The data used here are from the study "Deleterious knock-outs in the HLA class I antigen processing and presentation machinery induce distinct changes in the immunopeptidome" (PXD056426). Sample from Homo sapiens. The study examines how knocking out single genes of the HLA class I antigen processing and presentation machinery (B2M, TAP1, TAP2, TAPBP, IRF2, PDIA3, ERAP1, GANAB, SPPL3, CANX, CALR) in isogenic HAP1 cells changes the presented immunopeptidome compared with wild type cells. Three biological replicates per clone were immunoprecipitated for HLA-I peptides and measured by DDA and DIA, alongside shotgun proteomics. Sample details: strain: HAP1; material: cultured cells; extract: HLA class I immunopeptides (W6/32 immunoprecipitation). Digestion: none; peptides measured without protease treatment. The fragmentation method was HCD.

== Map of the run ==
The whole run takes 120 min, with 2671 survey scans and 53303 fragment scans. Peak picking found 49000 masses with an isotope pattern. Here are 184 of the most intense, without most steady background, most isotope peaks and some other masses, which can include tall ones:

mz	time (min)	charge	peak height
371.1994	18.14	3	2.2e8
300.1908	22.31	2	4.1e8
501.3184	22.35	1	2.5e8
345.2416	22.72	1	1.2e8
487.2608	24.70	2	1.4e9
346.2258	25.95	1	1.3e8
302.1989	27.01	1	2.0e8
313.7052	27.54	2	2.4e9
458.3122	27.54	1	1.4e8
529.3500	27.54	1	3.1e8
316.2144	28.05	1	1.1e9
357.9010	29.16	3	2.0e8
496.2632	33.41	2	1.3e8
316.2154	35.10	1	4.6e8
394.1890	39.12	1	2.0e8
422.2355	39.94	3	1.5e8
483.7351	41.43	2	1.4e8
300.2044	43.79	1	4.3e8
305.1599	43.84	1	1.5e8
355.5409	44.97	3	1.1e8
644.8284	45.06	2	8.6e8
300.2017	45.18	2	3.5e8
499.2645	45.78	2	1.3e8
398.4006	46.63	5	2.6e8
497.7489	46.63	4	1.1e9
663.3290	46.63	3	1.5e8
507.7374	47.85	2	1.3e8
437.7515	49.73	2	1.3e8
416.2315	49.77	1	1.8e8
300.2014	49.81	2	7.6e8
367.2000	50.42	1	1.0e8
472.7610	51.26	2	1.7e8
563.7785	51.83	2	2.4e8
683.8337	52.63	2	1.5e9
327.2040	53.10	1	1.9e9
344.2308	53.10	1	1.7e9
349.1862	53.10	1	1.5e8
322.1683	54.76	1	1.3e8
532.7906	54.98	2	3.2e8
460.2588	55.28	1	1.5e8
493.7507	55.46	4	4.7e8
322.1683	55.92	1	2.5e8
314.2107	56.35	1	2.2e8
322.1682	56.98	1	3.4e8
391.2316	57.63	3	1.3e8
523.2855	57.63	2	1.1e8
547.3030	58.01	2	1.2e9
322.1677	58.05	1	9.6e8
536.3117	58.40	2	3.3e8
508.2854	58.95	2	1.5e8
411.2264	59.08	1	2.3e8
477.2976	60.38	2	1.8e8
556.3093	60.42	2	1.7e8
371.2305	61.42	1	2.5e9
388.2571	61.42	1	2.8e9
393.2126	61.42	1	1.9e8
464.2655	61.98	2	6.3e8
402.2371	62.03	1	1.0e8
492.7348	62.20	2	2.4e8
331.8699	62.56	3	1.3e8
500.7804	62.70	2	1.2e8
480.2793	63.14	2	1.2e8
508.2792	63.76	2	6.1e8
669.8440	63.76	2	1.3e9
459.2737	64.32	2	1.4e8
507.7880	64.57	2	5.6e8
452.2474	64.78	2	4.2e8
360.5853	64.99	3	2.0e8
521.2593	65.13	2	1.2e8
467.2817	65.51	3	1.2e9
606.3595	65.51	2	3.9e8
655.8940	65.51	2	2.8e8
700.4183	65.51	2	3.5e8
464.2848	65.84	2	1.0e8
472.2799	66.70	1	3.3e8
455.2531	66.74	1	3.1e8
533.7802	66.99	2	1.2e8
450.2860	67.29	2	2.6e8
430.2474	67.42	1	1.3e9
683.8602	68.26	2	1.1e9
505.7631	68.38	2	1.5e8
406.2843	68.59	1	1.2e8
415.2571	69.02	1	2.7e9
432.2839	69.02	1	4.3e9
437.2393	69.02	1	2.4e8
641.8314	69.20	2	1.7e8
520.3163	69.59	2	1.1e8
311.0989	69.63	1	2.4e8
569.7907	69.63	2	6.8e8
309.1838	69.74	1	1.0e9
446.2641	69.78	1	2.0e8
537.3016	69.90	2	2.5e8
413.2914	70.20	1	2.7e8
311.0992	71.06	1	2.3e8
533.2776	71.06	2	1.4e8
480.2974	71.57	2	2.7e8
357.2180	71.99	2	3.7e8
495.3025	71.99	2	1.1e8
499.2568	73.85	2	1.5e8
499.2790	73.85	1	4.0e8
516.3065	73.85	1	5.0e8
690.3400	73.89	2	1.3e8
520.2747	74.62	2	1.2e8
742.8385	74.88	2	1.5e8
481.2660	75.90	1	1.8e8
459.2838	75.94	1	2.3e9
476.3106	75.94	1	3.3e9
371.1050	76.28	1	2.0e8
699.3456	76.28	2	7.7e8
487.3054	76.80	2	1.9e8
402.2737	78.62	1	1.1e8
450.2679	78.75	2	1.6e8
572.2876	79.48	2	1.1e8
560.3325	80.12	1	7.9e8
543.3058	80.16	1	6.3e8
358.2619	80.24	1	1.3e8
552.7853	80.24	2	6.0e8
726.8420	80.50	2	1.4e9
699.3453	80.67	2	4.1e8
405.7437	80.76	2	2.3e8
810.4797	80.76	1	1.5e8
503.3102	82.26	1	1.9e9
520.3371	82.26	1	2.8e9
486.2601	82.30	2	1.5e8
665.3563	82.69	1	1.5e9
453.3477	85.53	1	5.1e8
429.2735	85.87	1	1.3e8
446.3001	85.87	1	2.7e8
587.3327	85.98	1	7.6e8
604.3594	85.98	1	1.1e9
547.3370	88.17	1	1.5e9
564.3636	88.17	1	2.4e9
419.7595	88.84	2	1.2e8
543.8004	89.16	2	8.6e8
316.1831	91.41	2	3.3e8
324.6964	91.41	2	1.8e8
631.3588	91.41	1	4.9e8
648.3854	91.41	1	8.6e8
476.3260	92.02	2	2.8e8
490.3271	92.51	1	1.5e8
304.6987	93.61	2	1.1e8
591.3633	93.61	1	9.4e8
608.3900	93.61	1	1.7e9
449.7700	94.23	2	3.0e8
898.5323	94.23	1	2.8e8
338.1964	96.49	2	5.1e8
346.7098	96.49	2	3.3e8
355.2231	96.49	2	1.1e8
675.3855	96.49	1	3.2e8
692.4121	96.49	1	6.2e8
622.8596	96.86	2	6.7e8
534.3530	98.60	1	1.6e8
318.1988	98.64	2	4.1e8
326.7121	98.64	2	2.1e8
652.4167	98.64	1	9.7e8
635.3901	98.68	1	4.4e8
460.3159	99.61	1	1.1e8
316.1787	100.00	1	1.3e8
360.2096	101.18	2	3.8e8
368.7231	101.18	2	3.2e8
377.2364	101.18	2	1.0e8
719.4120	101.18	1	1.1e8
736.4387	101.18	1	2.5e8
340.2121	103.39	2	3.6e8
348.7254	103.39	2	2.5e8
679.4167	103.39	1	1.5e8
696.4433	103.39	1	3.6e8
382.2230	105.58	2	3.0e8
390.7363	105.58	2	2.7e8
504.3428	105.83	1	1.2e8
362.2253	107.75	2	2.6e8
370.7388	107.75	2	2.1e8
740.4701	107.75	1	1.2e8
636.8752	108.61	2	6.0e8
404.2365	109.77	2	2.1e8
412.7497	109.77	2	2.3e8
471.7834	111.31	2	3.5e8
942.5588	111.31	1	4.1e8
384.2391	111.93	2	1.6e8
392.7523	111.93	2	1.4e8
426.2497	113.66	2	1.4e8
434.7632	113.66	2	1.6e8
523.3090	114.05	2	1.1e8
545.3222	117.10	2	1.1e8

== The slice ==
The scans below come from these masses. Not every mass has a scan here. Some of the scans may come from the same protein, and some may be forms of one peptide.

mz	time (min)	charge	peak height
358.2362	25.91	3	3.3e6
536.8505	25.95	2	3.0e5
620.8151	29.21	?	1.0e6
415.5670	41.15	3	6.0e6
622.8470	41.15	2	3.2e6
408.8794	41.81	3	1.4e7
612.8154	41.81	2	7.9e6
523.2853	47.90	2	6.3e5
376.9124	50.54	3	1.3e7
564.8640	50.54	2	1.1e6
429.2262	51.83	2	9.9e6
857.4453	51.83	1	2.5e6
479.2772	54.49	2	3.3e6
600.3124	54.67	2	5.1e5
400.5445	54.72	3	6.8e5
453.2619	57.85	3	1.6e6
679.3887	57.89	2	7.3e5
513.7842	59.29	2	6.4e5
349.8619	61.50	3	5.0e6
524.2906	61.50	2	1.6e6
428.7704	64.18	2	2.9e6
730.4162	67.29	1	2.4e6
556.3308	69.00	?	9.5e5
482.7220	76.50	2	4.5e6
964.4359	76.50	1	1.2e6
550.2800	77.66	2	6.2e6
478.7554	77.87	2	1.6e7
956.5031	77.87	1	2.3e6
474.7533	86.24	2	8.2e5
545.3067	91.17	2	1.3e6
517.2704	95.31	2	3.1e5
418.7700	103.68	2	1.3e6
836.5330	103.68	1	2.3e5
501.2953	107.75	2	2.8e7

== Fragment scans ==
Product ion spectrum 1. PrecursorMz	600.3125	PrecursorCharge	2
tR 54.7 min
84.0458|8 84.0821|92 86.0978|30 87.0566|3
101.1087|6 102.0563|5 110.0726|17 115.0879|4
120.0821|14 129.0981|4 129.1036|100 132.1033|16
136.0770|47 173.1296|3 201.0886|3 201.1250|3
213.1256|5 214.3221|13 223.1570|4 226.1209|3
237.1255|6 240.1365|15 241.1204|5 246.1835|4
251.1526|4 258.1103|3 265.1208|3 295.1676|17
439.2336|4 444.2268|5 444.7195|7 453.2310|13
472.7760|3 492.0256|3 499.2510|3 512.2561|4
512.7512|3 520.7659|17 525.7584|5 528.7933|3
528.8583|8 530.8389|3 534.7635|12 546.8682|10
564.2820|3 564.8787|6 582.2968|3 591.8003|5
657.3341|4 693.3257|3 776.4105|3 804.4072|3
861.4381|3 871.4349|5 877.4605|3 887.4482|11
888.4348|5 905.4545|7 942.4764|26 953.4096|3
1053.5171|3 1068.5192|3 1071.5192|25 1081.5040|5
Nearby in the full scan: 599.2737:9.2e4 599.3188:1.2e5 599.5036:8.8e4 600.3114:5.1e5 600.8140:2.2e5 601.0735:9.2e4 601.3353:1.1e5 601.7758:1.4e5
Matches: {"KEAGRDFTYL": "99%"}
Source protein: Mitochondrial import inner membrane translocase subunit Tim21 (TIMM21, Q9BVV7)
Peak labels:
y1 +L: 132.1033
y2 +Y: 295.1676
y7: 871.4349
y8 +A: 942.4764
y9 +E: 1071.5192
b6: 657.3341
b7 +F: 804.4072
b8 +T: 905.4545
b8^2: 453.2310
b9 +Y: 1068.5192
b9^2: 534.7635
y9-H2O: 1053.5171
b2-H2O: 240.1365
b2-NH3: 241.1204
b8-H2O: 887.4482
b8-NH3: 888.4348
b8-H2O^2: 444.2268
b8-NH3^2: 444.7195
b9-H2O^2: 525.7584
a1: 101.1087
a7: 776.4105
a8: 877.4605
precursor-NH3^2: 591.8003
int(EA): 201.0886
int(TY-CO): 237.1255
int(EAG): 258.1103
int(TY): 265.1208
imm(E-H2O): 84.0458
imm(K-NH3): 84.0821
imm(L/I): 86.0978
imm(E): 102.0563
imm(F): 120.0821
imm(Y): 136.0770

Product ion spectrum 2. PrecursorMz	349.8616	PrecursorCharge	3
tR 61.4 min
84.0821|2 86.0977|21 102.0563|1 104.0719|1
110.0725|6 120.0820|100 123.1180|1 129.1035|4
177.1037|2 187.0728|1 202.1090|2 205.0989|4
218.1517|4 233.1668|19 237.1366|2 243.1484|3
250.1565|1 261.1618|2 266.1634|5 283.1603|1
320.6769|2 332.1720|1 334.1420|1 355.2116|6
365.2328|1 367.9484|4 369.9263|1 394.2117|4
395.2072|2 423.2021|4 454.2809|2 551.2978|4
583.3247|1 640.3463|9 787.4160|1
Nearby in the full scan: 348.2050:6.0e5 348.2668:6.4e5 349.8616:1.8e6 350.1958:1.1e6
Matches: {"FLFGEVHKA": "99%"}
Source protein: Protein MCM10 homolog (MCM10, Q7L590)
Peak labels:
y2 +KA: 218.1517
y3 +H: 355.2116
y4 +V: 454.2809
y5 +E: 583.3247
y6 +G: 640.3463
y6^2: 320.6769
y7 +F: 787.4160
y7^2: 394.2117
b2 +FL: 261.1618
y5-H2O^2: 283.1603
b2-H2O: 243.1484
a2: 233.1668
int(FG-CO): 177.1037
int(GE): 187.0728
int(FG): 205.0989
int(VH): 237.1366
int(HK): 266.1634
int(FGE): 334.1420
int(VHK): 365.2328
int(GEVH): 423.2021
imm(K-NH3): 84.0821
imm(L/I): 86.0977
imm(E): 102.0563
imm(H): 110.0725
imm(F): 120.0820

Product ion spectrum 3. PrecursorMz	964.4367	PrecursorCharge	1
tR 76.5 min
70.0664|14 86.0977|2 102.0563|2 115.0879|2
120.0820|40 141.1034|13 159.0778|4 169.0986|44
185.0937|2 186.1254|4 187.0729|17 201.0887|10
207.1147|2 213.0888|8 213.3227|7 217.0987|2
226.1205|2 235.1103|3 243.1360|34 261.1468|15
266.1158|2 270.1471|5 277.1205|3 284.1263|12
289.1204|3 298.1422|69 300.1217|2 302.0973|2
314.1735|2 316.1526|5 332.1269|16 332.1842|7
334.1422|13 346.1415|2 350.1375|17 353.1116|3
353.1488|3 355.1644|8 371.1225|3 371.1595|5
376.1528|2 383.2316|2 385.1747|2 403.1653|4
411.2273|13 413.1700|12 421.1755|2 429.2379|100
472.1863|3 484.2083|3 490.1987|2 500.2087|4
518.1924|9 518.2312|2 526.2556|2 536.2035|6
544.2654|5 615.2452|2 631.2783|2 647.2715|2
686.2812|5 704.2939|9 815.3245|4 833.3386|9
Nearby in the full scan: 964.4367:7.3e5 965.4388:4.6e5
Matches: {"GEFSDPAEL": "99%"}
Source protein: Protein Hook homolog 2 (HOOK2, Q96ED9)
Peak labels:
y2 +EL: 261.1468
y3 +A: 332.1842
y4 +P: 429.2379
y5 +D: 544.2654
b2 +GE: 187.0729
b3 +F: 334.1422
b4 +S: 421.1755
b5 +D: 536.2035
b7 +PA: 704.2939
b8 +E: 833.3386
y2-H2O: 243.1360
y3-H2O: 314.1735
y4-H2O: 411.2273
y5-H2O: 526.2556
b4-H2O: 403.1653
b5-H2O: 518.1924
b6-H2O: 615.2452
b7-H2O: 686.2812
b8-H2O: 815.3245
a2: 159.0778
int(PA-CO): 141.1034
int(PA): 169.0986
int(DP-CO): 185.0937
int(AE): 201.0887
int(FS-CO): 207.1147
int(DP): 213.0888
int(FS-H2O): 217.0987
int(FS): 235.1103
int(EF): 277.1205
int(DPA): 284.1263
int(PAE): 298.1422
int(SDP): 300.1217
int(FSD-H2O): 332.1269
int(FSD): 350.1375
int(SDPA): 371.1595
int(DPAE): 413.1700
imm(P): 70.0664
imm(L/I): 86.0977
imm(E): 102.0563
imm(F): 120.0820

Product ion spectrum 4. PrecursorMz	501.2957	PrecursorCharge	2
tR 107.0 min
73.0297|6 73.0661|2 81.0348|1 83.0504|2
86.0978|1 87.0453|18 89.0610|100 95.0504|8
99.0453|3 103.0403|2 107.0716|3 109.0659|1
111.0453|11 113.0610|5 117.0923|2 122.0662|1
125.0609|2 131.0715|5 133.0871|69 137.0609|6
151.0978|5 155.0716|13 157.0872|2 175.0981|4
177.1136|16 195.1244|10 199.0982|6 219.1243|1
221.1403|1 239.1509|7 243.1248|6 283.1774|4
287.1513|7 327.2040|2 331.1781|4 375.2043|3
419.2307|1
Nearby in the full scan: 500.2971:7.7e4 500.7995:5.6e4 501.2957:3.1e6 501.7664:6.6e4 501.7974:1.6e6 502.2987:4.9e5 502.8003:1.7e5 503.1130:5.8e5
Matches: no reliable match

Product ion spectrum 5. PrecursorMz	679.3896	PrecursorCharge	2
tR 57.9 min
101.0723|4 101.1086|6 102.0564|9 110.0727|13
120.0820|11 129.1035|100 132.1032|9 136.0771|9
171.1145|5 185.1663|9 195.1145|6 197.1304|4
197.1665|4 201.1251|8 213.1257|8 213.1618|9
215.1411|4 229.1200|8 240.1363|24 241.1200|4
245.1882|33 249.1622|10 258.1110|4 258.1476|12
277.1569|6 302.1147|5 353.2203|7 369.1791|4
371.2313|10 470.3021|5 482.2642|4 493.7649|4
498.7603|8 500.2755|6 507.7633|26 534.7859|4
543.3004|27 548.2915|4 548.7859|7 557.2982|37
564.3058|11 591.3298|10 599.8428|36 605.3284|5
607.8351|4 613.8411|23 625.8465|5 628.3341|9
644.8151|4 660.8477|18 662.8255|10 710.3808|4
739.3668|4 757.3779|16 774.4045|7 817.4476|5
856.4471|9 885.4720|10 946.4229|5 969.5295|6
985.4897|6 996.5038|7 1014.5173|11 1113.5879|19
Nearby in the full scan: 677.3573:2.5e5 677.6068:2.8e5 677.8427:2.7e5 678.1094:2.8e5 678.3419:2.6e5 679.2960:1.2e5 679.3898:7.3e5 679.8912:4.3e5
Matches: {"KELEQEKEVLL": "99%"}
Source protein: Suppressor APC domain-containing protein 2 (SAPCD2, Q86UD0)
Peak labels:
y1 +L: 132.1032
y2 +L: 245.1882
b2 +KE: 258.1476
b3 +L: 371.2313
b4 +E: 500.2755
b5 +Q: 628.3341
b6 +E: 757.3779
b7 +K: 885.4720
b8 +E: 1014.5173
b8^2: 507.7633
b9 +V: 1113.5879
b9^2: 557.2982
b10^2 +L: 613.8411
y8-H2O: 969.5295
b2-H2O: 240.1363
b2-NH3: 241.1200
b3-H2O: 353.2203
b4-H2O: 482.2642
b6-H2O: 739.3668
b8-H2O: 996.5038
b8-H2O^2: 498.7603
b9-H2O^2: 548.2915
b9-NH3^2: 548.7859
b10-NH3^2: 605.3284
a1: 101.1086
int(VL-CO): 185.1663
int(EV-CO): 201.1251
int(VL): 213.1618
int(EV): 229.1200
int(EQ): 258.1110
int(KEVL): 470.3021
imm(Q): 101.0723
imm(E): 102.0564

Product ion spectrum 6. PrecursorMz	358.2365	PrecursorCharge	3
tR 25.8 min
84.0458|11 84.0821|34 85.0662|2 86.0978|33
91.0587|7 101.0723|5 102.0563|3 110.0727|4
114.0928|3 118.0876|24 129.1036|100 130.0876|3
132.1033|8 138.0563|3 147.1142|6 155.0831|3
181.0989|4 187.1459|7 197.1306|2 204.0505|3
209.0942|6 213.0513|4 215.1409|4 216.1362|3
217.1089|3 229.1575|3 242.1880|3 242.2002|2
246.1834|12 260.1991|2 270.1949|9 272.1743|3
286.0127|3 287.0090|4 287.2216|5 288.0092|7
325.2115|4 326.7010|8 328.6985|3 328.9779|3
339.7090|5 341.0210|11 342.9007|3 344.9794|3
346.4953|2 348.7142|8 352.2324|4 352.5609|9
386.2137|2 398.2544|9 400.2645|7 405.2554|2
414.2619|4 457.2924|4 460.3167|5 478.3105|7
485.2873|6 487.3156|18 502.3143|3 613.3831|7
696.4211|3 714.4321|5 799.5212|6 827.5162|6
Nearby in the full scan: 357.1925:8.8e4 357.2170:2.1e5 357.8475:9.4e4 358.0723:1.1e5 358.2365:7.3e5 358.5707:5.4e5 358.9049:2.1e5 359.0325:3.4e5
Matches: {"RLQSKTIKV": "99%"}
Source protein: ELAV-like protein 1 (ELAVL1, Q15717)
Peak labels:
y1 +V: 118.0876
y2 +K: 246.1834
y4 +TI: 460.3167
b2 +RL: 270.1949
b3 +Q: 398.2544
b4 +S: 485.2873
b5 +K: 613.3831
b6 +T: 714.4321
b7 +I: 827.5162
b7^2: 414.2619
b8^2 +K: 478.3105
y2-NH3: 229.1575
b6-H2O: 696.4211
b6-H2O^2: 348.7142
b7-H2O^2: 405.2554
a2: 242.2002
a4: 457.2924
a7: 799.5212
precursor-H2O^3: 352.2324
precursor-NH3^3: 352.5609
imm(Q-NH3): 84.0458
imm(K-NH3): 84.0821
imm(L/I): 86.0978
imm(Q): 101.0723

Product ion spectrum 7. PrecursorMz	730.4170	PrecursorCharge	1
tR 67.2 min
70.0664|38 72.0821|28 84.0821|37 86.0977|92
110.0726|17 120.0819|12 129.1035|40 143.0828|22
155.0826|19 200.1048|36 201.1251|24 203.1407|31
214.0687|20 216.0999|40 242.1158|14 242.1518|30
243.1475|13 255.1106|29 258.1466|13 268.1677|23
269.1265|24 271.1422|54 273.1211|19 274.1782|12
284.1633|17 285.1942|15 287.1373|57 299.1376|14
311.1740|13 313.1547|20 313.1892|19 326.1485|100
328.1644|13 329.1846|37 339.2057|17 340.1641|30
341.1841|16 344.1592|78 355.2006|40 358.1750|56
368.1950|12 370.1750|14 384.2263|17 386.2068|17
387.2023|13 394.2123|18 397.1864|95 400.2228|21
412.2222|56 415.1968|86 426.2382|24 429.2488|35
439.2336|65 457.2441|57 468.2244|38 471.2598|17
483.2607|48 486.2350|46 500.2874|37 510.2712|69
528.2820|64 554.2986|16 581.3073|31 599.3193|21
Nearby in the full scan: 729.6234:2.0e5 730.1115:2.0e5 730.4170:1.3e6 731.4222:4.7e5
Matches: {"GALSGAAAL": "90%", "IGSAGAAAL": "5%"}
The evidence is split between these peptides.
Source protein: Transmembrane protein 256 (TMEM256, Q8N2U0)
Peak labels (first sequence):
y2 +AL: 203.1407
y3 +A: 274.1782
b3 +GAL: 242.1518
b4 +S: 329.1846
b5 +G: 386.2068
b6 +A: 457.2441
b7 +A: 528.2820
b8 +A: 599.3193
y6-H2O: 471.2598
b4-H2O: 311.1740
b5-H2O: 368.1950
b6-H2O: 439.2336
b7-H2O: 510.2712
b8-H2O: 581.3073
a6: 429.2488
a7: 500.2874
int(GAA): 200.1048
int(SGA): 216.0999
int(LSG): 258.1466
int(GAAA): 271.1422
int(SGAA): 287.1373
imm(L/I): 86.0977

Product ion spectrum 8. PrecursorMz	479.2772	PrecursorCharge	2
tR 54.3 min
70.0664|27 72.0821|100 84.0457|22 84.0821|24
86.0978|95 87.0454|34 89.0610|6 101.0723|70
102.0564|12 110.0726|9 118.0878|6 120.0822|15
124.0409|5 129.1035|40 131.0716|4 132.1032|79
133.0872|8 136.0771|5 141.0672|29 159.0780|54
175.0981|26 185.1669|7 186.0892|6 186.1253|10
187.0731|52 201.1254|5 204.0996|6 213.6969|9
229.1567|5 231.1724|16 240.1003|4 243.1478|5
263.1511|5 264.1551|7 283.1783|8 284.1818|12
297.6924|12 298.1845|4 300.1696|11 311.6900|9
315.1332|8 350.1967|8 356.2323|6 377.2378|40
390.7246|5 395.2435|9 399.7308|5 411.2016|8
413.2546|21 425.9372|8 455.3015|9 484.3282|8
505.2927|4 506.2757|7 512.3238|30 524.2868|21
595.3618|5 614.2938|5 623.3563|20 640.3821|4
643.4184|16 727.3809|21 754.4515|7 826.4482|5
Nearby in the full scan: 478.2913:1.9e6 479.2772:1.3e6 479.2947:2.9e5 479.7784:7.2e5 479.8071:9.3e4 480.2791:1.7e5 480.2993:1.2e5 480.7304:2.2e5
Matches: {"GEQGGGKLVL": "99%"}
Source protein: Steroid hormone receptor ERR1 (ESRRA, P11474)
Peak labels:
y1 +L: 132.1032
y2 +V: 231.1724
y7: 643.4184
b2 +GE: 187.0731
b3 +Q: 315.1332
b7: 614.2938
b8 +L: 727.3809
b9 +V: 826.4482
y8-NH3: 754.4515
a2: 159.0780
int(QG): 186.0892
int(GK): 186.1253
int(GGK): 243.1478
int(GGGK): 300.1696
int(GGKL): 356.2323
imm(V): 72.0821
imm(E-H2O): 84.0457
imm(K-NH3): 84.0821
imm(L/I): 86.0978
imm(Q): 101.0723
imm(E): 102.0564

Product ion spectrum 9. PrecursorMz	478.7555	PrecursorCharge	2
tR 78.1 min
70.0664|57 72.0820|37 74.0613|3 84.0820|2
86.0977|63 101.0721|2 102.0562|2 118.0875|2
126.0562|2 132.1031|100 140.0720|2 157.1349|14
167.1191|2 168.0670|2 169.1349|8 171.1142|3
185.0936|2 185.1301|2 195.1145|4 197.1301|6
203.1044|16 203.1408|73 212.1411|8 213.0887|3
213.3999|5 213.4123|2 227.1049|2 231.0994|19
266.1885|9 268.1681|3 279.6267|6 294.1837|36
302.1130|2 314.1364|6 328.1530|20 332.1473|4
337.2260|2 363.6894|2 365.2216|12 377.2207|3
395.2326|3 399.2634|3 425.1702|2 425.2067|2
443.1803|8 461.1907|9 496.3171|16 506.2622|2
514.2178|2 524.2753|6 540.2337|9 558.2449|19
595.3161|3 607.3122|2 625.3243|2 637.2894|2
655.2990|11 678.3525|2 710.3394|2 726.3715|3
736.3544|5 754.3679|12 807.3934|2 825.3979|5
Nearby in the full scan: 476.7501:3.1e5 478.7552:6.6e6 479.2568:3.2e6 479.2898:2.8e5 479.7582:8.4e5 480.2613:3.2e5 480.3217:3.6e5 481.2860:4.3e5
Matches: {"TETEPPVAL": "99%"}
Source protein: Steroid hormone receptor ERR1 (ESRRA, P11474)
Peak labels:
y1 +L: 132.1031
y2 +A: 203.1408
y4 +PV: 399.2634
y5 +P: 496.3171
b2 +TE: 231.0994
b3 +T: 332.1473
b4 +E: 461.1907
b5 +P: 558.2449
b6 +P: 655.2990
b7 +V: 754.3679
b8 +A: 825.3979
y2-H2O: 185.1301
b2-H2O: 213.0887
b3-H2O: 314.1364
b4-H2O: 443.1803
b5-H2O: 540.2337
b6-H2O: 637.2894
b7-H2O: 736.3544
b8-H2O: 807.3934
a1: 74.0613
a2: 203.1044
a7: 726.3715
int(PP-CO): 167.1191
int(PV-CO): 169.1349
int(VA): 171.1142
int(PP): 195.1145
int(PV): 197.1301
int(EP): 227.1049
int(PVA): 268.1681
int(PPV): 294.1837
int(TEP): 328.1530
int(PPVA): 365.2216
int(TEPP): 425.2067
imm(P): 70.0664
imm(V): 72.0820
imm(L/I): 86.0977
imm(E): 102.0562

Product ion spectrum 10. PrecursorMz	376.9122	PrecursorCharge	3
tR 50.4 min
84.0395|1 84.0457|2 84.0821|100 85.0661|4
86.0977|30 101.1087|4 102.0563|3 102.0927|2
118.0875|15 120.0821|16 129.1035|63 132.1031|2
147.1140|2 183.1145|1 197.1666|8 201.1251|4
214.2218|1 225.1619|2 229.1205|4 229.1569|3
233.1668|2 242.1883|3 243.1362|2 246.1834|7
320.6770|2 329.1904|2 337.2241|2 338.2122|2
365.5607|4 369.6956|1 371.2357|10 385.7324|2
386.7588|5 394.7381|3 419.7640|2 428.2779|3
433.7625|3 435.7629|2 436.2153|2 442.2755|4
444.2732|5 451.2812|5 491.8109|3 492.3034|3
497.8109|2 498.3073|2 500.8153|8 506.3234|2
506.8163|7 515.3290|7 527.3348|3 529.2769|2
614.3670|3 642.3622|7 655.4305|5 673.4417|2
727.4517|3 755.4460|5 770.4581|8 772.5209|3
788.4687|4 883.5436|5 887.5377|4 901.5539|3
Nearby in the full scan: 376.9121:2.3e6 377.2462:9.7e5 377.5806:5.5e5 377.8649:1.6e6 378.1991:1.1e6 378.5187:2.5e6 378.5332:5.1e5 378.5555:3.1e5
Matches: {"KLDGSRLIKV": "99%"}
Source protein: Small ribosomal subunit protein eS7 (RPS7, P62081)
Peak labels:
y1 +V: 118.0875
y2 +K: 246.1834
y7^2: 386.7588
y8 +D: 887.5377
y8^2: 444.2732
y9^2 +L: 500.8153
b2 +KL: 242.1883
b6^2: 329.1904
b7 +L: 770.4581
b7^2: 385.7324
b8 +I: 883.5436
b8^2: 442.2755
b9^2 +K: 506.3234
y2-NH3: 229.1569
y8-NH3^2: 435.7629
y9-H2O^2: 491.8109
y9-NH3^2: 492.3034
b2-NH3: 225.1619
b6-NH3^2: 320.6770
b8-NH3^2: 433.7625
b9-NH3^2: 497.8109
a1: 101.1087
precursor-NH3^3: 371.2357
imm(K-NH3): 84.0821
imm(L/I): 86.0977
b9-NH3^2 iso1: 498.3073

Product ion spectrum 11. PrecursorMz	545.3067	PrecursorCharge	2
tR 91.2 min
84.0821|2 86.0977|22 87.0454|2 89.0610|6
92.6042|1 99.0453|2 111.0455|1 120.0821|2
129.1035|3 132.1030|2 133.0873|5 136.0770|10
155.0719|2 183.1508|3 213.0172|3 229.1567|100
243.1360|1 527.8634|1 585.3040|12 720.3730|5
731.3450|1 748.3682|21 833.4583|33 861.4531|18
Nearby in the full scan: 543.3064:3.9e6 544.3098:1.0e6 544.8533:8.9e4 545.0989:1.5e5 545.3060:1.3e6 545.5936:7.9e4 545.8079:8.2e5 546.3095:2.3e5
Matches: {"REGLEYIPL": "99%"}
Source protein: Delta(24)-sterol reductase (DHCR24, Q15392)
Peak labels:
y1 +L: 132.1030
y2 +P: 229.1567
b5: 585.3040
b6 +Y: 748.3682
b7 +I: 861.4531
b6-NH3: 731.3450
a6: 720.3730
a7: 833.4583
int(LE): 243.1360
imm(L/I): 86.0977
imm(Y): 136.0770

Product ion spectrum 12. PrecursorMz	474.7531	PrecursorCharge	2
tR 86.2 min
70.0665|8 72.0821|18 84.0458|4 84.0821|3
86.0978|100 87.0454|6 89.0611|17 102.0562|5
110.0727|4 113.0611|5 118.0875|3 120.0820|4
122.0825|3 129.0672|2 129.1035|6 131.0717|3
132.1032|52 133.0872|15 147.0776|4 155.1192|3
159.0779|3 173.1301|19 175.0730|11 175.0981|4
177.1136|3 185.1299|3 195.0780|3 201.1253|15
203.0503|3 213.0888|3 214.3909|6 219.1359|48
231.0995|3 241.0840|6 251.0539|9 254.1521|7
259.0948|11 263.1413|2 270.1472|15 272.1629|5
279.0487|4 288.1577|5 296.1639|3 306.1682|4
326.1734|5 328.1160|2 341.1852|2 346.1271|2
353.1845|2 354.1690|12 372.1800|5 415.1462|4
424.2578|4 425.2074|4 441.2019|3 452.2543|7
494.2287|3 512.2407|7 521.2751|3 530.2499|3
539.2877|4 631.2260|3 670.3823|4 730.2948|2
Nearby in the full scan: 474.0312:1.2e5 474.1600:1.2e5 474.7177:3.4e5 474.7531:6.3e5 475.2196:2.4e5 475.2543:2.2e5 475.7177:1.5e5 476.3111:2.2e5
Matches: {"EEIASISSL": "99%"}
Source protein: Rab GTPase-binding effector protein 1 (RABEP1, Q15276)
Peak labels:
y1 +L: 132.1032
y2 +S: 219.1359
y3 +S: 306.1682
b2 +EE: 259.0948
b3 +I: 372.1800
b5 +AS: 530.2499
y2-H2O: 201.1253
y3-H2O: 288.1577
b2-H2O: 241.0840
b3-H2O: 354.1690
b4-H2O: 425.2074
b5-H2O: 512.2407
a1: 102.0562
a2: 231.0995
int(SS-CO): 147.0776
int(AS): 159.0779
int(SS): 175.0730
int(IA): 185.1299
int(IAS-H2O): 254.1521
int(IAS): 272.1629
imm(E-H2O): 84.0458
imm(L/I): 86.0978

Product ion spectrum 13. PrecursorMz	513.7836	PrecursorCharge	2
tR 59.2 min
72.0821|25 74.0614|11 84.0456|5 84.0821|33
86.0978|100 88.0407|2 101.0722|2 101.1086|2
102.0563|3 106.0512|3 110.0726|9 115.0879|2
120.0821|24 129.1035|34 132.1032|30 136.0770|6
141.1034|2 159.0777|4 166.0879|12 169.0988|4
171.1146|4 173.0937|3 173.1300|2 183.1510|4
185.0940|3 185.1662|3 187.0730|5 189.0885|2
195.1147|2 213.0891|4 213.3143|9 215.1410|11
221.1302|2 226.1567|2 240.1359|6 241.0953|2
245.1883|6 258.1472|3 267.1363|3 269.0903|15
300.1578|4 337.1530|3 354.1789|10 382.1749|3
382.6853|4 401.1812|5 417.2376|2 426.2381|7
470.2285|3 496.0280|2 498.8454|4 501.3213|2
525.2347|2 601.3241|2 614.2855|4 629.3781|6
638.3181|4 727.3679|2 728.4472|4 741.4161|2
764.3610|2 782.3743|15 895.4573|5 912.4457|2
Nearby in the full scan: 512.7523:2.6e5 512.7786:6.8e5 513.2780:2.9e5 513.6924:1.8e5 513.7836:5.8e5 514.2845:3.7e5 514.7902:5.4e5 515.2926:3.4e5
Matches: {"KEPAPDSGLL": "99%"}
Source protein: Isochorismatase domain-containing protein 2 (ISOC2, Q96AB3)
Peak labels:
y1 +L: 132.1032
y2 +L: 245.1883
y6: 601.3241
b2 +KE: 258.1472
b4 +PA: 426.2381
b6 +PD: 638.3181
b8 +SG: 782.3743
b9 +L: 895.4573
b2-H2O: 240.1359
b8-H2O: 764.3610
b8-H2O^2: 382.6853
a1: 101.1086
int(PDSGL): 470.2285
int(PAPDSG): 525.2347
imm(E-H2O): 84.0456
imm(K-NH3): 84.0821
imm(L/I): 86.0978
imm(D): 88.0407
imm(E): 102.0563

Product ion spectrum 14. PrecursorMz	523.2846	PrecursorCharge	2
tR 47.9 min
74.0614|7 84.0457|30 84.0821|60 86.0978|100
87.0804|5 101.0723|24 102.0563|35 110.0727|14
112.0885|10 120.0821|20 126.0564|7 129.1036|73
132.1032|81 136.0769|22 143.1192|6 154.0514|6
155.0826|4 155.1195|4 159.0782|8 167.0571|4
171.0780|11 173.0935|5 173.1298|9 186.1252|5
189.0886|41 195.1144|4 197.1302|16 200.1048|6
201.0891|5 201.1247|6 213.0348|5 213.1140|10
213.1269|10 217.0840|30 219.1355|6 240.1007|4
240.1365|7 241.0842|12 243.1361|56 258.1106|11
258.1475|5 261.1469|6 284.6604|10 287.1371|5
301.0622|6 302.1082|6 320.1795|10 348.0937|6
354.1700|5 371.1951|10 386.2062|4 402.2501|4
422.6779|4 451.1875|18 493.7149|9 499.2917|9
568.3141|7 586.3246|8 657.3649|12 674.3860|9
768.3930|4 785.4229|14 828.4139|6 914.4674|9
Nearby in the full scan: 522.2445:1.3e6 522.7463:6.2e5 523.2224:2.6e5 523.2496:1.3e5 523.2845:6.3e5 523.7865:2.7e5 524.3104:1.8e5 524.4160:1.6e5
Matches: {"KEQLSAQEL": "99%"}
Source protein: TP53-binding protein 1 (TP53BP1, Q12888)
Peak labels:
y1 +L: 132.1032
y2 +E: 261.1469
b2 +KE: 258.1475
b3 +Q: 386.2062
b4 +L: 499.2917
b5 +S: 586.3246
b6 +A: 657.3649
b7 +Q: 785.4229
b8 +E: 914.4674
y2-H2O: 243.1361
y3-H2O: 371.1951
b2-H2O: 240.1365
b5-H2O: 568.3141
b5-H2O^2: 284.6604
b6-H2O^2: 320.1795
b7-NH3: 768.3930
int(SAQ): 287.1371
imm(E-H2O): 84.0457
imm(K-NH3): 84.0821
imm(L/I): 86.0978
imm(Q): 101.0723
imm(E): 102.0563

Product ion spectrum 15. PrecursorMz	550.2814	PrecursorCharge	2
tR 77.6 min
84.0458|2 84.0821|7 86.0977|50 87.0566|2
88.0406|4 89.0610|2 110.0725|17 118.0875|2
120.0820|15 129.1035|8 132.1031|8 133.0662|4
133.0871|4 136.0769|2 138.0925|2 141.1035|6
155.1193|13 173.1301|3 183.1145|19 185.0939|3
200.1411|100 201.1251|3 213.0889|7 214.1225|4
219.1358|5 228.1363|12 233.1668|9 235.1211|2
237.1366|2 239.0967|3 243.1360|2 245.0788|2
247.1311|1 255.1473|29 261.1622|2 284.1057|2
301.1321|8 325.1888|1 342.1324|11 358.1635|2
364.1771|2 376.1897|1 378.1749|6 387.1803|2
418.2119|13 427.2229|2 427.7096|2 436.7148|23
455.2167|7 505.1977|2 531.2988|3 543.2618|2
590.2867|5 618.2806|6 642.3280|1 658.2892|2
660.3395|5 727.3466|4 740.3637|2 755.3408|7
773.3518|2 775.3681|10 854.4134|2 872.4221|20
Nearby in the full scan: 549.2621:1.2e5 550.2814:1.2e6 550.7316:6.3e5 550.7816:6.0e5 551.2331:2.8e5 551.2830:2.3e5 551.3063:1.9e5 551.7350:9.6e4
Matches: {"NLPDEIYHV": "99%"}
Source protein: N-terminal Xaa-Pro-Lys N-methyltransferase 1 (NTMT1, Q9BV86)
Peak labels:
y1 +V: 118.0875
y2 +H: 255.1473
y3 +Y: 418.2119
y4 +I: 531.2988
y5 +E: 660.3395
y6 +D: 775.3681
y7 +P: 872.4221
y7^2: 436.7148
b2 +NL: 228.1363
b3 +P: 325.1888
y2-H2O: 237.1366
y5-H2O: 642.3280
y7-H2O: 854.4134
y7-H2O^2: 427.7096
a1: 87.0566
a2: 200.1411
int(PD-CO): 185.0939
int(PD): 213.0889
int(EI): 243.1360
int(DE): 245.0788
int(YH): 301.1321
int(PDE): 342.1324
int(DEI): 358.1635
int(LPDE): 455.2167
int(EIYH): 543.2618
int(PDEIY): 618.2806
int(PDEIYH): 755.3408
imm(E-H2O): 84.0458
imm(L/I): 86.0977
imm(D): 88.0406
imm(H): 110.0725
imm(Y): 136.0769

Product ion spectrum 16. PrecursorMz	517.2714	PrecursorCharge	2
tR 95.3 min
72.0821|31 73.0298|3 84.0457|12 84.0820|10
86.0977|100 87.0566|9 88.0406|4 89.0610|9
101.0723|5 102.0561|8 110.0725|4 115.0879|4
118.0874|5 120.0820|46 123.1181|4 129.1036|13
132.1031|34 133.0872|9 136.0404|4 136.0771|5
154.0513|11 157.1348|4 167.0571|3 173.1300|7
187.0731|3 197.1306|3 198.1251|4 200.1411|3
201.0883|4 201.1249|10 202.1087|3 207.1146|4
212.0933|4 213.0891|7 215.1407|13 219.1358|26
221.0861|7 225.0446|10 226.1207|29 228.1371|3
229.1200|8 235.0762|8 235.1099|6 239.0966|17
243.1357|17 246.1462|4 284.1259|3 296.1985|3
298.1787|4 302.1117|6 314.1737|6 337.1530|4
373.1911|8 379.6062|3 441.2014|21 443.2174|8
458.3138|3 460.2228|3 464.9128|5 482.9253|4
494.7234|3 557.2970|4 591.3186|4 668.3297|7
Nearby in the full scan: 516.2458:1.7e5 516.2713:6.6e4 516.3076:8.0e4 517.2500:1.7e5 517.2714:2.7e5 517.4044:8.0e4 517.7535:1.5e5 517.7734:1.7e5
Matches: {"LEAEPQFSL": "99%"}
Source protein: eEF1A lysine and N-terminal methyltransferase (METTL13, Q8N6R0)
Peak labels:
y1 +L: 132.1031
y2 +S: 219.1358
y5 +PQF: 591.3186
b2 +LE: 243.1357
b3 +A: 314.1737
b4 +E: 443.2174
b6 +PQ: 668.3297
y2-H2O: 201.1249
a2: 215.1407
int(PQ-CO): 198.1251
int(EA): 201.0883
int(FS-CO): 207.1146
int(PQ): 226.1207
int(FS): 235.1099
int(PQF): 373.1911
int(PQFS): 460.2228
imm(E-H2O): 84.0457
imm(L/I): 86.0977
imm(Q): 101.0723
imm(E): 102.0561
imm(F): 120.0820

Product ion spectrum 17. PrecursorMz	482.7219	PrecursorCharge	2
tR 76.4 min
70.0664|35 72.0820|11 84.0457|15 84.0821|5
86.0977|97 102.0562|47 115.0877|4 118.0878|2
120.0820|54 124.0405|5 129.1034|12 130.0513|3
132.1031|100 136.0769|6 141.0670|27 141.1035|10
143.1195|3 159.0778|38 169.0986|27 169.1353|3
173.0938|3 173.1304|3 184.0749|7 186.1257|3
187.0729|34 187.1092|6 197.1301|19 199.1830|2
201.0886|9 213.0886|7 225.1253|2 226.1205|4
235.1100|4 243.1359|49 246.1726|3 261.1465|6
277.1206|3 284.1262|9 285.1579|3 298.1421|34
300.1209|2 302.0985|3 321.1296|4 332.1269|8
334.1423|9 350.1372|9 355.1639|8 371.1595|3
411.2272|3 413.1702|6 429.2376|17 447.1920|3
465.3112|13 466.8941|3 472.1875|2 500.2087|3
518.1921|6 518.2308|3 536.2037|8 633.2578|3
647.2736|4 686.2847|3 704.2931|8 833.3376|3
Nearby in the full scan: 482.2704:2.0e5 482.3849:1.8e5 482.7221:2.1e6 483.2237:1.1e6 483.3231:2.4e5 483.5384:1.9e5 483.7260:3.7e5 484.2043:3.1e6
Same neutral mass as scan 3, at another charge and at about the same time. Shared peaks include that scan's b2, b3, b5, b7, b8, y2 and y4.
Matches: {"GEFSDPAEL": "99%"}
Source protein: Protein Hook homolog 2 (HOOK2, Q96ED9)
Peak labels:
y1 +L: 132.1031
y2 +E: 261.1465
y4 +PA: 429.2376
b2 +GE: 187.0729
b3 +F: 334.1423
b5 +SD: 536.2037
b6 +P: 633.2578
b7 +A: 704.2931
b8 +E: 833.3376
y2-H2O: 243.1359
y4-H2O: 411.2272
b5-H2O: 518.1921
b7-H2O: 686.2847
a2: 159.0778
int(PA-CO): 141.1035
int(PA): 169.0986
int(AE-CO): 173.0938
int(AE): 201.0886
int(DP): 213.0886
int(FS): 235.1100
int(EF): 277.1206
int(DPA): 284.1262
int(PAE): 298.1421
int(SDP): 300.1209
int(FSD-H2O): 332.1269
int(FSD): 350.1372
int(SDPA): 371.1595
int(DPAE): 413.1702
int(FSDP): 447.1920
imm(P): 70.0664
imm(E-H2O): 84.0457
imm(L/I): 86.0977
imm(E): 102.0562
imm(F): 120.0820

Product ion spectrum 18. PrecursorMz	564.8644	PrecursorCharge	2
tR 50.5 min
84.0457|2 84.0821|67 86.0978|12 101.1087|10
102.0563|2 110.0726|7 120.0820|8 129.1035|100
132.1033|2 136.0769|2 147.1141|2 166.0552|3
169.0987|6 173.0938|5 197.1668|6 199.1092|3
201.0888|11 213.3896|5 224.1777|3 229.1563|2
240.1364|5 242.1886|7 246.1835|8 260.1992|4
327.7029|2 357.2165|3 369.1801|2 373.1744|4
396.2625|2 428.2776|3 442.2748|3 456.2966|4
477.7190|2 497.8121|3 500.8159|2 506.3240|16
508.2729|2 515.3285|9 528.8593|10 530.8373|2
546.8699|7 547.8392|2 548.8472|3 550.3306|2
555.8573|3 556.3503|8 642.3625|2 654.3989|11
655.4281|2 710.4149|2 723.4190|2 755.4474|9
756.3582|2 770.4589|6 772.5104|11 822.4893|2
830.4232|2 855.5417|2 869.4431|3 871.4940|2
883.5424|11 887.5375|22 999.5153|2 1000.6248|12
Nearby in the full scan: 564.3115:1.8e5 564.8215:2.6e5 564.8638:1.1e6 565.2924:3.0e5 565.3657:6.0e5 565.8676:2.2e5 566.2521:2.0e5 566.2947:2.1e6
The same neutral mass as scan 10, at another charge and at about the same time. The peaks in common include scan 10's b2, b7, b8, b8^2, b9^2, y2, y8 and y9^2.
Matches: {"KLDGSRLIKV": "99%"}
Source protein: Small ribosomal subunit protein eS7 (RPS7, P62081)
Peak labels:
y2 +KV: 246.1835
y7: 772.5104
y8 +D: 887.5375
y9 +L: 1000.6248
y9^2: 500.8159
b2 +KL: 242.1886
b3 +D: 357.2165
b7: 770.4589
b8 +I: 883.5424
b8^2: 442.2748
b9^2 +K: 506.3240
y2-NH3: 229.1563
b2-H2O: 224.1777
b9-NH3^2: 497.8121
a1: 101.1087
a8: 855.5417
precursor-H2O^2: 555.8573
precursor-NH3^2: 556.3503
int(LDGS): 373.1744
imm(K-NH3): 84.0821
imm(L/I): 86.0978

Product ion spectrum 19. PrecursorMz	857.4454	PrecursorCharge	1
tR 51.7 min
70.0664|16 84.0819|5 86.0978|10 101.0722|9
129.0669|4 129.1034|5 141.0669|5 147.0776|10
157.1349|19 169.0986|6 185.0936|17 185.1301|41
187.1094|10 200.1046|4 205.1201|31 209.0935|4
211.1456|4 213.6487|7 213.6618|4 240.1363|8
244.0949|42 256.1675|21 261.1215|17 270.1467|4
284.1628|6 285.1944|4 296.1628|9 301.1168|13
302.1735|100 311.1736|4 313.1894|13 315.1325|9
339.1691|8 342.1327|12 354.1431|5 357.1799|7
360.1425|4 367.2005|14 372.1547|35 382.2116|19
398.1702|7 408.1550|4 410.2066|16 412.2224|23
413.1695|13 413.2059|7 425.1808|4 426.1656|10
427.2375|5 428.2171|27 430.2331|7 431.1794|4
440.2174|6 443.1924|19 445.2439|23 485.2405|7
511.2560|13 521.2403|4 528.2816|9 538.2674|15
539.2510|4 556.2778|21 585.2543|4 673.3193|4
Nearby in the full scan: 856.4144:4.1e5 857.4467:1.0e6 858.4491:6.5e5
Matches: {"ALAGDQPSV": "99%"}
Source protein: Filamin-A (FLNA, P21333)
Peak labels:
y2 +SV: 205.1201
y3 +P: 302.1735
y4 +Q: 430.2331
y7 +AGD: 673.3193
b2 +AL: 185.1301
b3 +A: 256.1675
b4 +G: 313.1894
b5 +D: 428.2171
b6 +Q: 556.2778
y2-H2O: 187.1094
y3-H2O: 284.1628
y4-H2O: 412.2224
y4-NH3: 413.2059
y6-NH3: 585.2543
b5-H2O: 410.2066
b6-H2O: 538.2674
b6-NH3: 539.2510
a2: 157.1349
a4: 285.1944
a6: 528.2816
int(AG): 129.0669
int(PS): 185.0936
int(DQ): 244.0949
int(GDQ): 301.1168
int(LAGD): 357.1799
int(AGDQ): 372.1547
int(GDQP): 398.1702
imm(P): 70.0664
imm(L/I): 86.0978
imm(Q): 101.0722

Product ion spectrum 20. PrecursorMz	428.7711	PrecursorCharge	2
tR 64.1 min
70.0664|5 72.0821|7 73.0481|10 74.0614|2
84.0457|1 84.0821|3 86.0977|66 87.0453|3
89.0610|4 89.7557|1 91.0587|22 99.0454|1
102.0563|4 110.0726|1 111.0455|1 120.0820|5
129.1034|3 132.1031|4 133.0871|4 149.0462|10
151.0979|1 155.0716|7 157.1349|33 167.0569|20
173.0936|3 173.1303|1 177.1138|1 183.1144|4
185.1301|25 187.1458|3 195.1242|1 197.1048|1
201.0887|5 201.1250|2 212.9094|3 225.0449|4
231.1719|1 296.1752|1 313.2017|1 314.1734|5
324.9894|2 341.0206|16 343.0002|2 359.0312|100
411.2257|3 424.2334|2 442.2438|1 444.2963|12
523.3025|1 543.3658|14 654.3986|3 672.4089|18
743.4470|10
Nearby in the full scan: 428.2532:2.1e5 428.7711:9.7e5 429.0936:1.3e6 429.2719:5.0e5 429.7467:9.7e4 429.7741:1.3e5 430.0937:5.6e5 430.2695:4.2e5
Matches: {"LAEVGRVL": "98%"}
Source protein: eEF1A lysine and N-terminal methyltransferase (METTL13, Q8N6R0)
Peak labels:
y1 +L: 132.1031
y2 +V: 231.1719
y4 +GR: 444.2963
y5 +V: 543.3658
y6 +E: 672.4089
y7 +A: 743.4470
b2 +LA: 185.1301
b3 +E: 314.1734
y6-H2O: 654.3986
a2: 157.1349
int(AE-CO): 173.0936
int(AE): 201.0887
int(VGR): 313.2017
int(EVGR): 442.2438
imm(V): 72.0821
imm(E-H2O): 84.0457
imm(L/I): 86.0977
imm(E): 102.0563

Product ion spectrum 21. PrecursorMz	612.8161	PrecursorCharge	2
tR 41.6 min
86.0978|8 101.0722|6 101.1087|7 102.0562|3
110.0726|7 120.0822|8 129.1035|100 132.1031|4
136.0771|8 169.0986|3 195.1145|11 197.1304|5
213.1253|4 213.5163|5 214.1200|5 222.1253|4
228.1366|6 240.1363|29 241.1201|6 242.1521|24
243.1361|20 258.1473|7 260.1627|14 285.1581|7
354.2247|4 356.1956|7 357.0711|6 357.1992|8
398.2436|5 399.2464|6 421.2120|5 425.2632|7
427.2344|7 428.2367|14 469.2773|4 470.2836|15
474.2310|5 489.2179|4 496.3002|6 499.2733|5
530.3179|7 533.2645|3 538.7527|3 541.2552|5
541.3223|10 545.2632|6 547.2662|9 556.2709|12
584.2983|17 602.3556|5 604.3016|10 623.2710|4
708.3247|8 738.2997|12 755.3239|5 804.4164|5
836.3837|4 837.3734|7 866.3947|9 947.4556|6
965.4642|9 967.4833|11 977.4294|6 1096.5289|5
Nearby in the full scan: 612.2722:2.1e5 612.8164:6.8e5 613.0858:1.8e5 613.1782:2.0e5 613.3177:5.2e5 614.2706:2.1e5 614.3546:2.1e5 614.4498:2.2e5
Matches: {"KEYSDDKVQL": "99%"}
Source protein: Inhibitor of growth protein 5 (ING5, Q8WYH8)
Peak labels:
y1 +L: 132.1031
y2 +Q: 260.1627
y5 +DKV: 602.3556
y7 +SD: 804.4164
y8 +Y: 967.4833
y9 +E: 1096.5289
b2 +KE: 258.1473
b3 +Y: 421.2120
b5 +SD: 623.2710
b6 +D: 738.2997
b7 +K: 866.3947
b8 +V: 965.4642
b9^2 +Q: 547.2662
y2-H2O: 242.1521
y2-NH3: 243.1361
b2-H2O: 240.1363
b2-NH3: 241.1201
b8-H2O: 947.4556
b8-H2O^2: 474.2310
b9-NH3^2: 538.7527
a1: 101.1087
precursor-NH3^2: 604.3016
imm(L/I): 86.0978
imm(Q): 101.0722
imm(E): 102.0562
imm(Y): 136.0771

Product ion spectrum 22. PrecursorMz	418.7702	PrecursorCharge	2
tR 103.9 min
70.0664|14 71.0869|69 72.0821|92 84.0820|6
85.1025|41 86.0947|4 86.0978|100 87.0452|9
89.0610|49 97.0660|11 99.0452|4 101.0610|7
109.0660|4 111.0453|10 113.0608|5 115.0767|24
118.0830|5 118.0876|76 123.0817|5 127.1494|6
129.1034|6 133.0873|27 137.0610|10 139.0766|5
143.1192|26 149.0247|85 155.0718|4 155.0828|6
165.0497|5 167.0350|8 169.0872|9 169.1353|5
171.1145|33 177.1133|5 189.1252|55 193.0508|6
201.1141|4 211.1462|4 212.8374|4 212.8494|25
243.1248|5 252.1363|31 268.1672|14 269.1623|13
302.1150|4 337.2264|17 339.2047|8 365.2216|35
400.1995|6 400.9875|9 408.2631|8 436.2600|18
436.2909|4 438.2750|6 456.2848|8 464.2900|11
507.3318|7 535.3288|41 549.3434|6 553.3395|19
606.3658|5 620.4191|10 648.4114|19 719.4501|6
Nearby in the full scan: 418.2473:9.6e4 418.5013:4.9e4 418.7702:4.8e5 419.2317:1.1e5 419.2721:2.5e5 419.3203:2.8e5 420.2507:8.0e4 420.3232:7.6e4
Matches: {"VALPPGLAV": "98%"}
Source protein: MMS19 nucleotide excision repair protein homolog (MMS19, Q96T76)
Peak labels:
y1 +V: 118.0876
y2 +A: 189.1252
y5 +PGL: 456.2848
y6 +P: 553.3395
b2 +VA: 171.1145
b6: 535.3288
b7 +L: 648.4114
b8 +A: 719.4501
a2: 143.1192
a6: 507.3318
a7: 620.4191
int(PG): 155.0828
int(LP): 211.1462
int(PPG): 252.1363
int(PGL): 268.1672
int(PGLA): 339.2047
int(LPPG): 365.2216
int(PPGLA): 436.2600
imm(P): 70.0664
imm(V): 72.0821
imm(L/I): 86.0978

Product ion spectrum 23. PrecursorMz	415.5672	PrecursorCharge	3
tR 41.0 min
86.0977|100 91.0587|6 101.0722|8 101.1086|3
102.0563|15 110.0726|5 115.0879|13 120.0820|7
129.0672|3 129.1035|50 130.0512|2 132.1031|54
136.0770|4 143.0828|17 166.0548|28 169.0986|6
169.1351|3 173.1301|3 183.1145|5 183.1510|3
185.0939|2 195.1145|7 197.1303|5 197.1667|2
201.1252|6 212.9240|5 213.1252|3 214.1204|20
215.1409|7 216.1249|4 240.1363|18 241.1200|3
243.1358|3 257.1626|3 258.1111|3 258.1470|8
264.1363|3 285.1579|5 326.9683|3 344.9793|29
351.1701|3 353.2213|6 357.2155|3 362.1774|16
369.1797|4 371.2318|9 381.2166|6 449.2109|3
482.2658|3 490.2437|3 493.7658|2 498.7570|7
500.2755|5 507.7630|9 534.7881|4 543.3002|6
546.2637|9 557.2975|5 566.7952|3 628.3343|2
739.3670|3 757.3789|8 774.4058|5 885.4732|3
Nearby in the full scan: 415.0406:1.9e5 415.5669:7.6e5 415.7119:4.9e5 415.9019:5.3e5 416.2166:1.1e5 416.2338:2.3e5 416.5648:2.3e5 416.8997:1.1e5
Compared with scan 5, this peptide measures about 113.08 Da lighter. The peaks in common include that scan's b3, b4, b5, b6, b7, b8^2, b9^2 and y1.
Matches: {"KELEQEKEVL": "99%"}
Source protein: Suppressor APC domain-containing protein 2 (SAPCD2, Q86UD0)
Peak labels:
y1 +L: 132.1031
b2 +KE: 258.1470
b3 +L: 371.2318
b4 +E: 500.2755
b5 +Q: 628.3343
b6 +E: 757.3789
b7 +K: 885.4732
b8^2 +E: 507.7630
b9^2 +V: 557.2975
b2-H2O: 240.1363
b2-NH3: 241.1200
b3-H2O: 353.2213
b4-H2O: 482.2658
b6-H2O: 739.3670
b8-H2O^2: 498.7570
a1: 101.1086
int(EL-CO): 215.1409
int(EL): 243.1358
int(EQ): 258.1111
int(KEV): 357.2155
imm(L/I): 86.0977
imm(Q): 101.0722
imm(E): 102.0563

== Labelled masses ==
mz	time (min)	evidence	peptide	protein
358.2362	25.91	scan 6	RLQSKTIKV	ELAVL1
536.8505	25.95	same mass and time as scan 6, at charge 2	RLQSKTIKV	ELAVL1
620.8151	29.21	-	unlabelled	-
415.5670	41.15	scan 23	KELEQEKEVL	SAPCD2
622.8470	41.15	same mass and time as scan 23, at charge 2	KELEQEKEVL	SAPCD2
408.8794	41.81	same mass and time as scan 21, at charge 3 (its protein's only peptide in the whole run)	KEYSDDKVQL	ING5 (rests on one peptide)
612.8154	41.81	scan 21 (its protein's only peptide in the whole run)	KEYSDDKVQL	ING5 (rests on one peptide)
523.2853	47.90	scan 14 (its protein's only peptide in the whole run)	KEQLSAQEL	TP53BP1 (rests on one peptide)
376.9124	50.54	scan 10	KLDGSRLIKV	RPS7
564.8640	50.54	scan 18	KLDGSRLIKV	RPS7
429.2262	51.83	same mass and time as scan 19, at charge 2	ALAGDQPSV	FLNA
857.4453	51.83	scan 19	ALAGDQPSV	FLNA
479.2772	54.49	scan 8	GEQGGGKLVL	ESRRA
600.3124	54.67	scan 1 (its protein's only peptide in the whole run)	KEAGRDFTYL	TIMM21 (rests on one peptide)
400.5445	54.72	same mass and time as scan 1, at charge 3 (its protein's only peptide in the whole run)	KEAGRDFTYL	TIMM21 (rests on one peptide)
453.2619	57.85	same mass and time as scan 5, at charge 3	KELEQEKEVLL	SAPCD2
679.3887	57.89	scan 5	KELEQEKEVLL	SAPCD2
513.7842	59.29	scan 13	KEPAPDSGLL	ISOC2
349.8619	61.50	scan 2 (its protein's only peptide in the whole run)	FLFGEVHKA	MCM10 (rests on one peptide)
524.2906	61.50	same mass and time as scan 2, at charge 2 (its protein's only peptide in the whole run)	FLFGEVHKA	MCM10 (rests on one peptide)
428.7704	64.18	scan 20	LAEVGRVL	METTL13
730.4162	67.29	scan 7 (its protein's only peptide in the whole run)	GALSGAAAL	TMEM256 (rests on one peptide)
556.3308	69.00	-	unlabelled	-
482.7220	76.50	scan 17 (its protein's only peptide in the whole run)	GEFSDPAEL	HOOK2 (rests on one peptide)
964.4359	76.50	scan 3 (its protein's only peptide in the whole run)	GEFSDPAEL	HOOK2 (rests on one peptide)
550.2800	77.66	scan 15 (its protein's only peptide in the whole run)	NLPDEIYHV	NTMT1 (rests on one peptide)
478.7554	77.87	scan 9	TETEPPVAL	ESRRA
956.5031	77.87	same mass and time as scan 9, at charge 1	TETEPPVAL	ESRRA
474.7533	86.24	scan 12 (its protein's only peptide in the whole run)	EEIASISSL	RABEP1 (rests on one peptide)
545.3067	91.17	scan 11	REGLEYIPL	DHCR24
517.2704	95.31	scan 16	LEAEPQFSL	METTL13
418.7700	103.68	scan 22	VALPPGLAV	MMS19
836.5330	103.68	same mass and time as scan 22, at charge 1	VALPPGLAV	MMS19
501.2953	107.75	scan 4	probably an ethoxylated polymer, one of a series with steps of C2H4O	-

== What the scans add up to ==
- Scans 5 and 23: 2 peptides of Suppressor APC domain-containing protein 2 (SAPCD2, Q86UD0). These scans cover residues 233-243 of its 394 residues.
- Scans 8 and 9: 2 peptides of Steroid hormone receptor ERR1 (ESRRA, P11474). These scans cover residues 29-37 and 62-71 of its 423 residues.
- Scans 16 and 20: 2 peptides of eEF1A lysine and N-terminal methyltransferase (METTL13, Q8N6R0). These scans cover residues 143-150 and 194-202 of its 699 residues.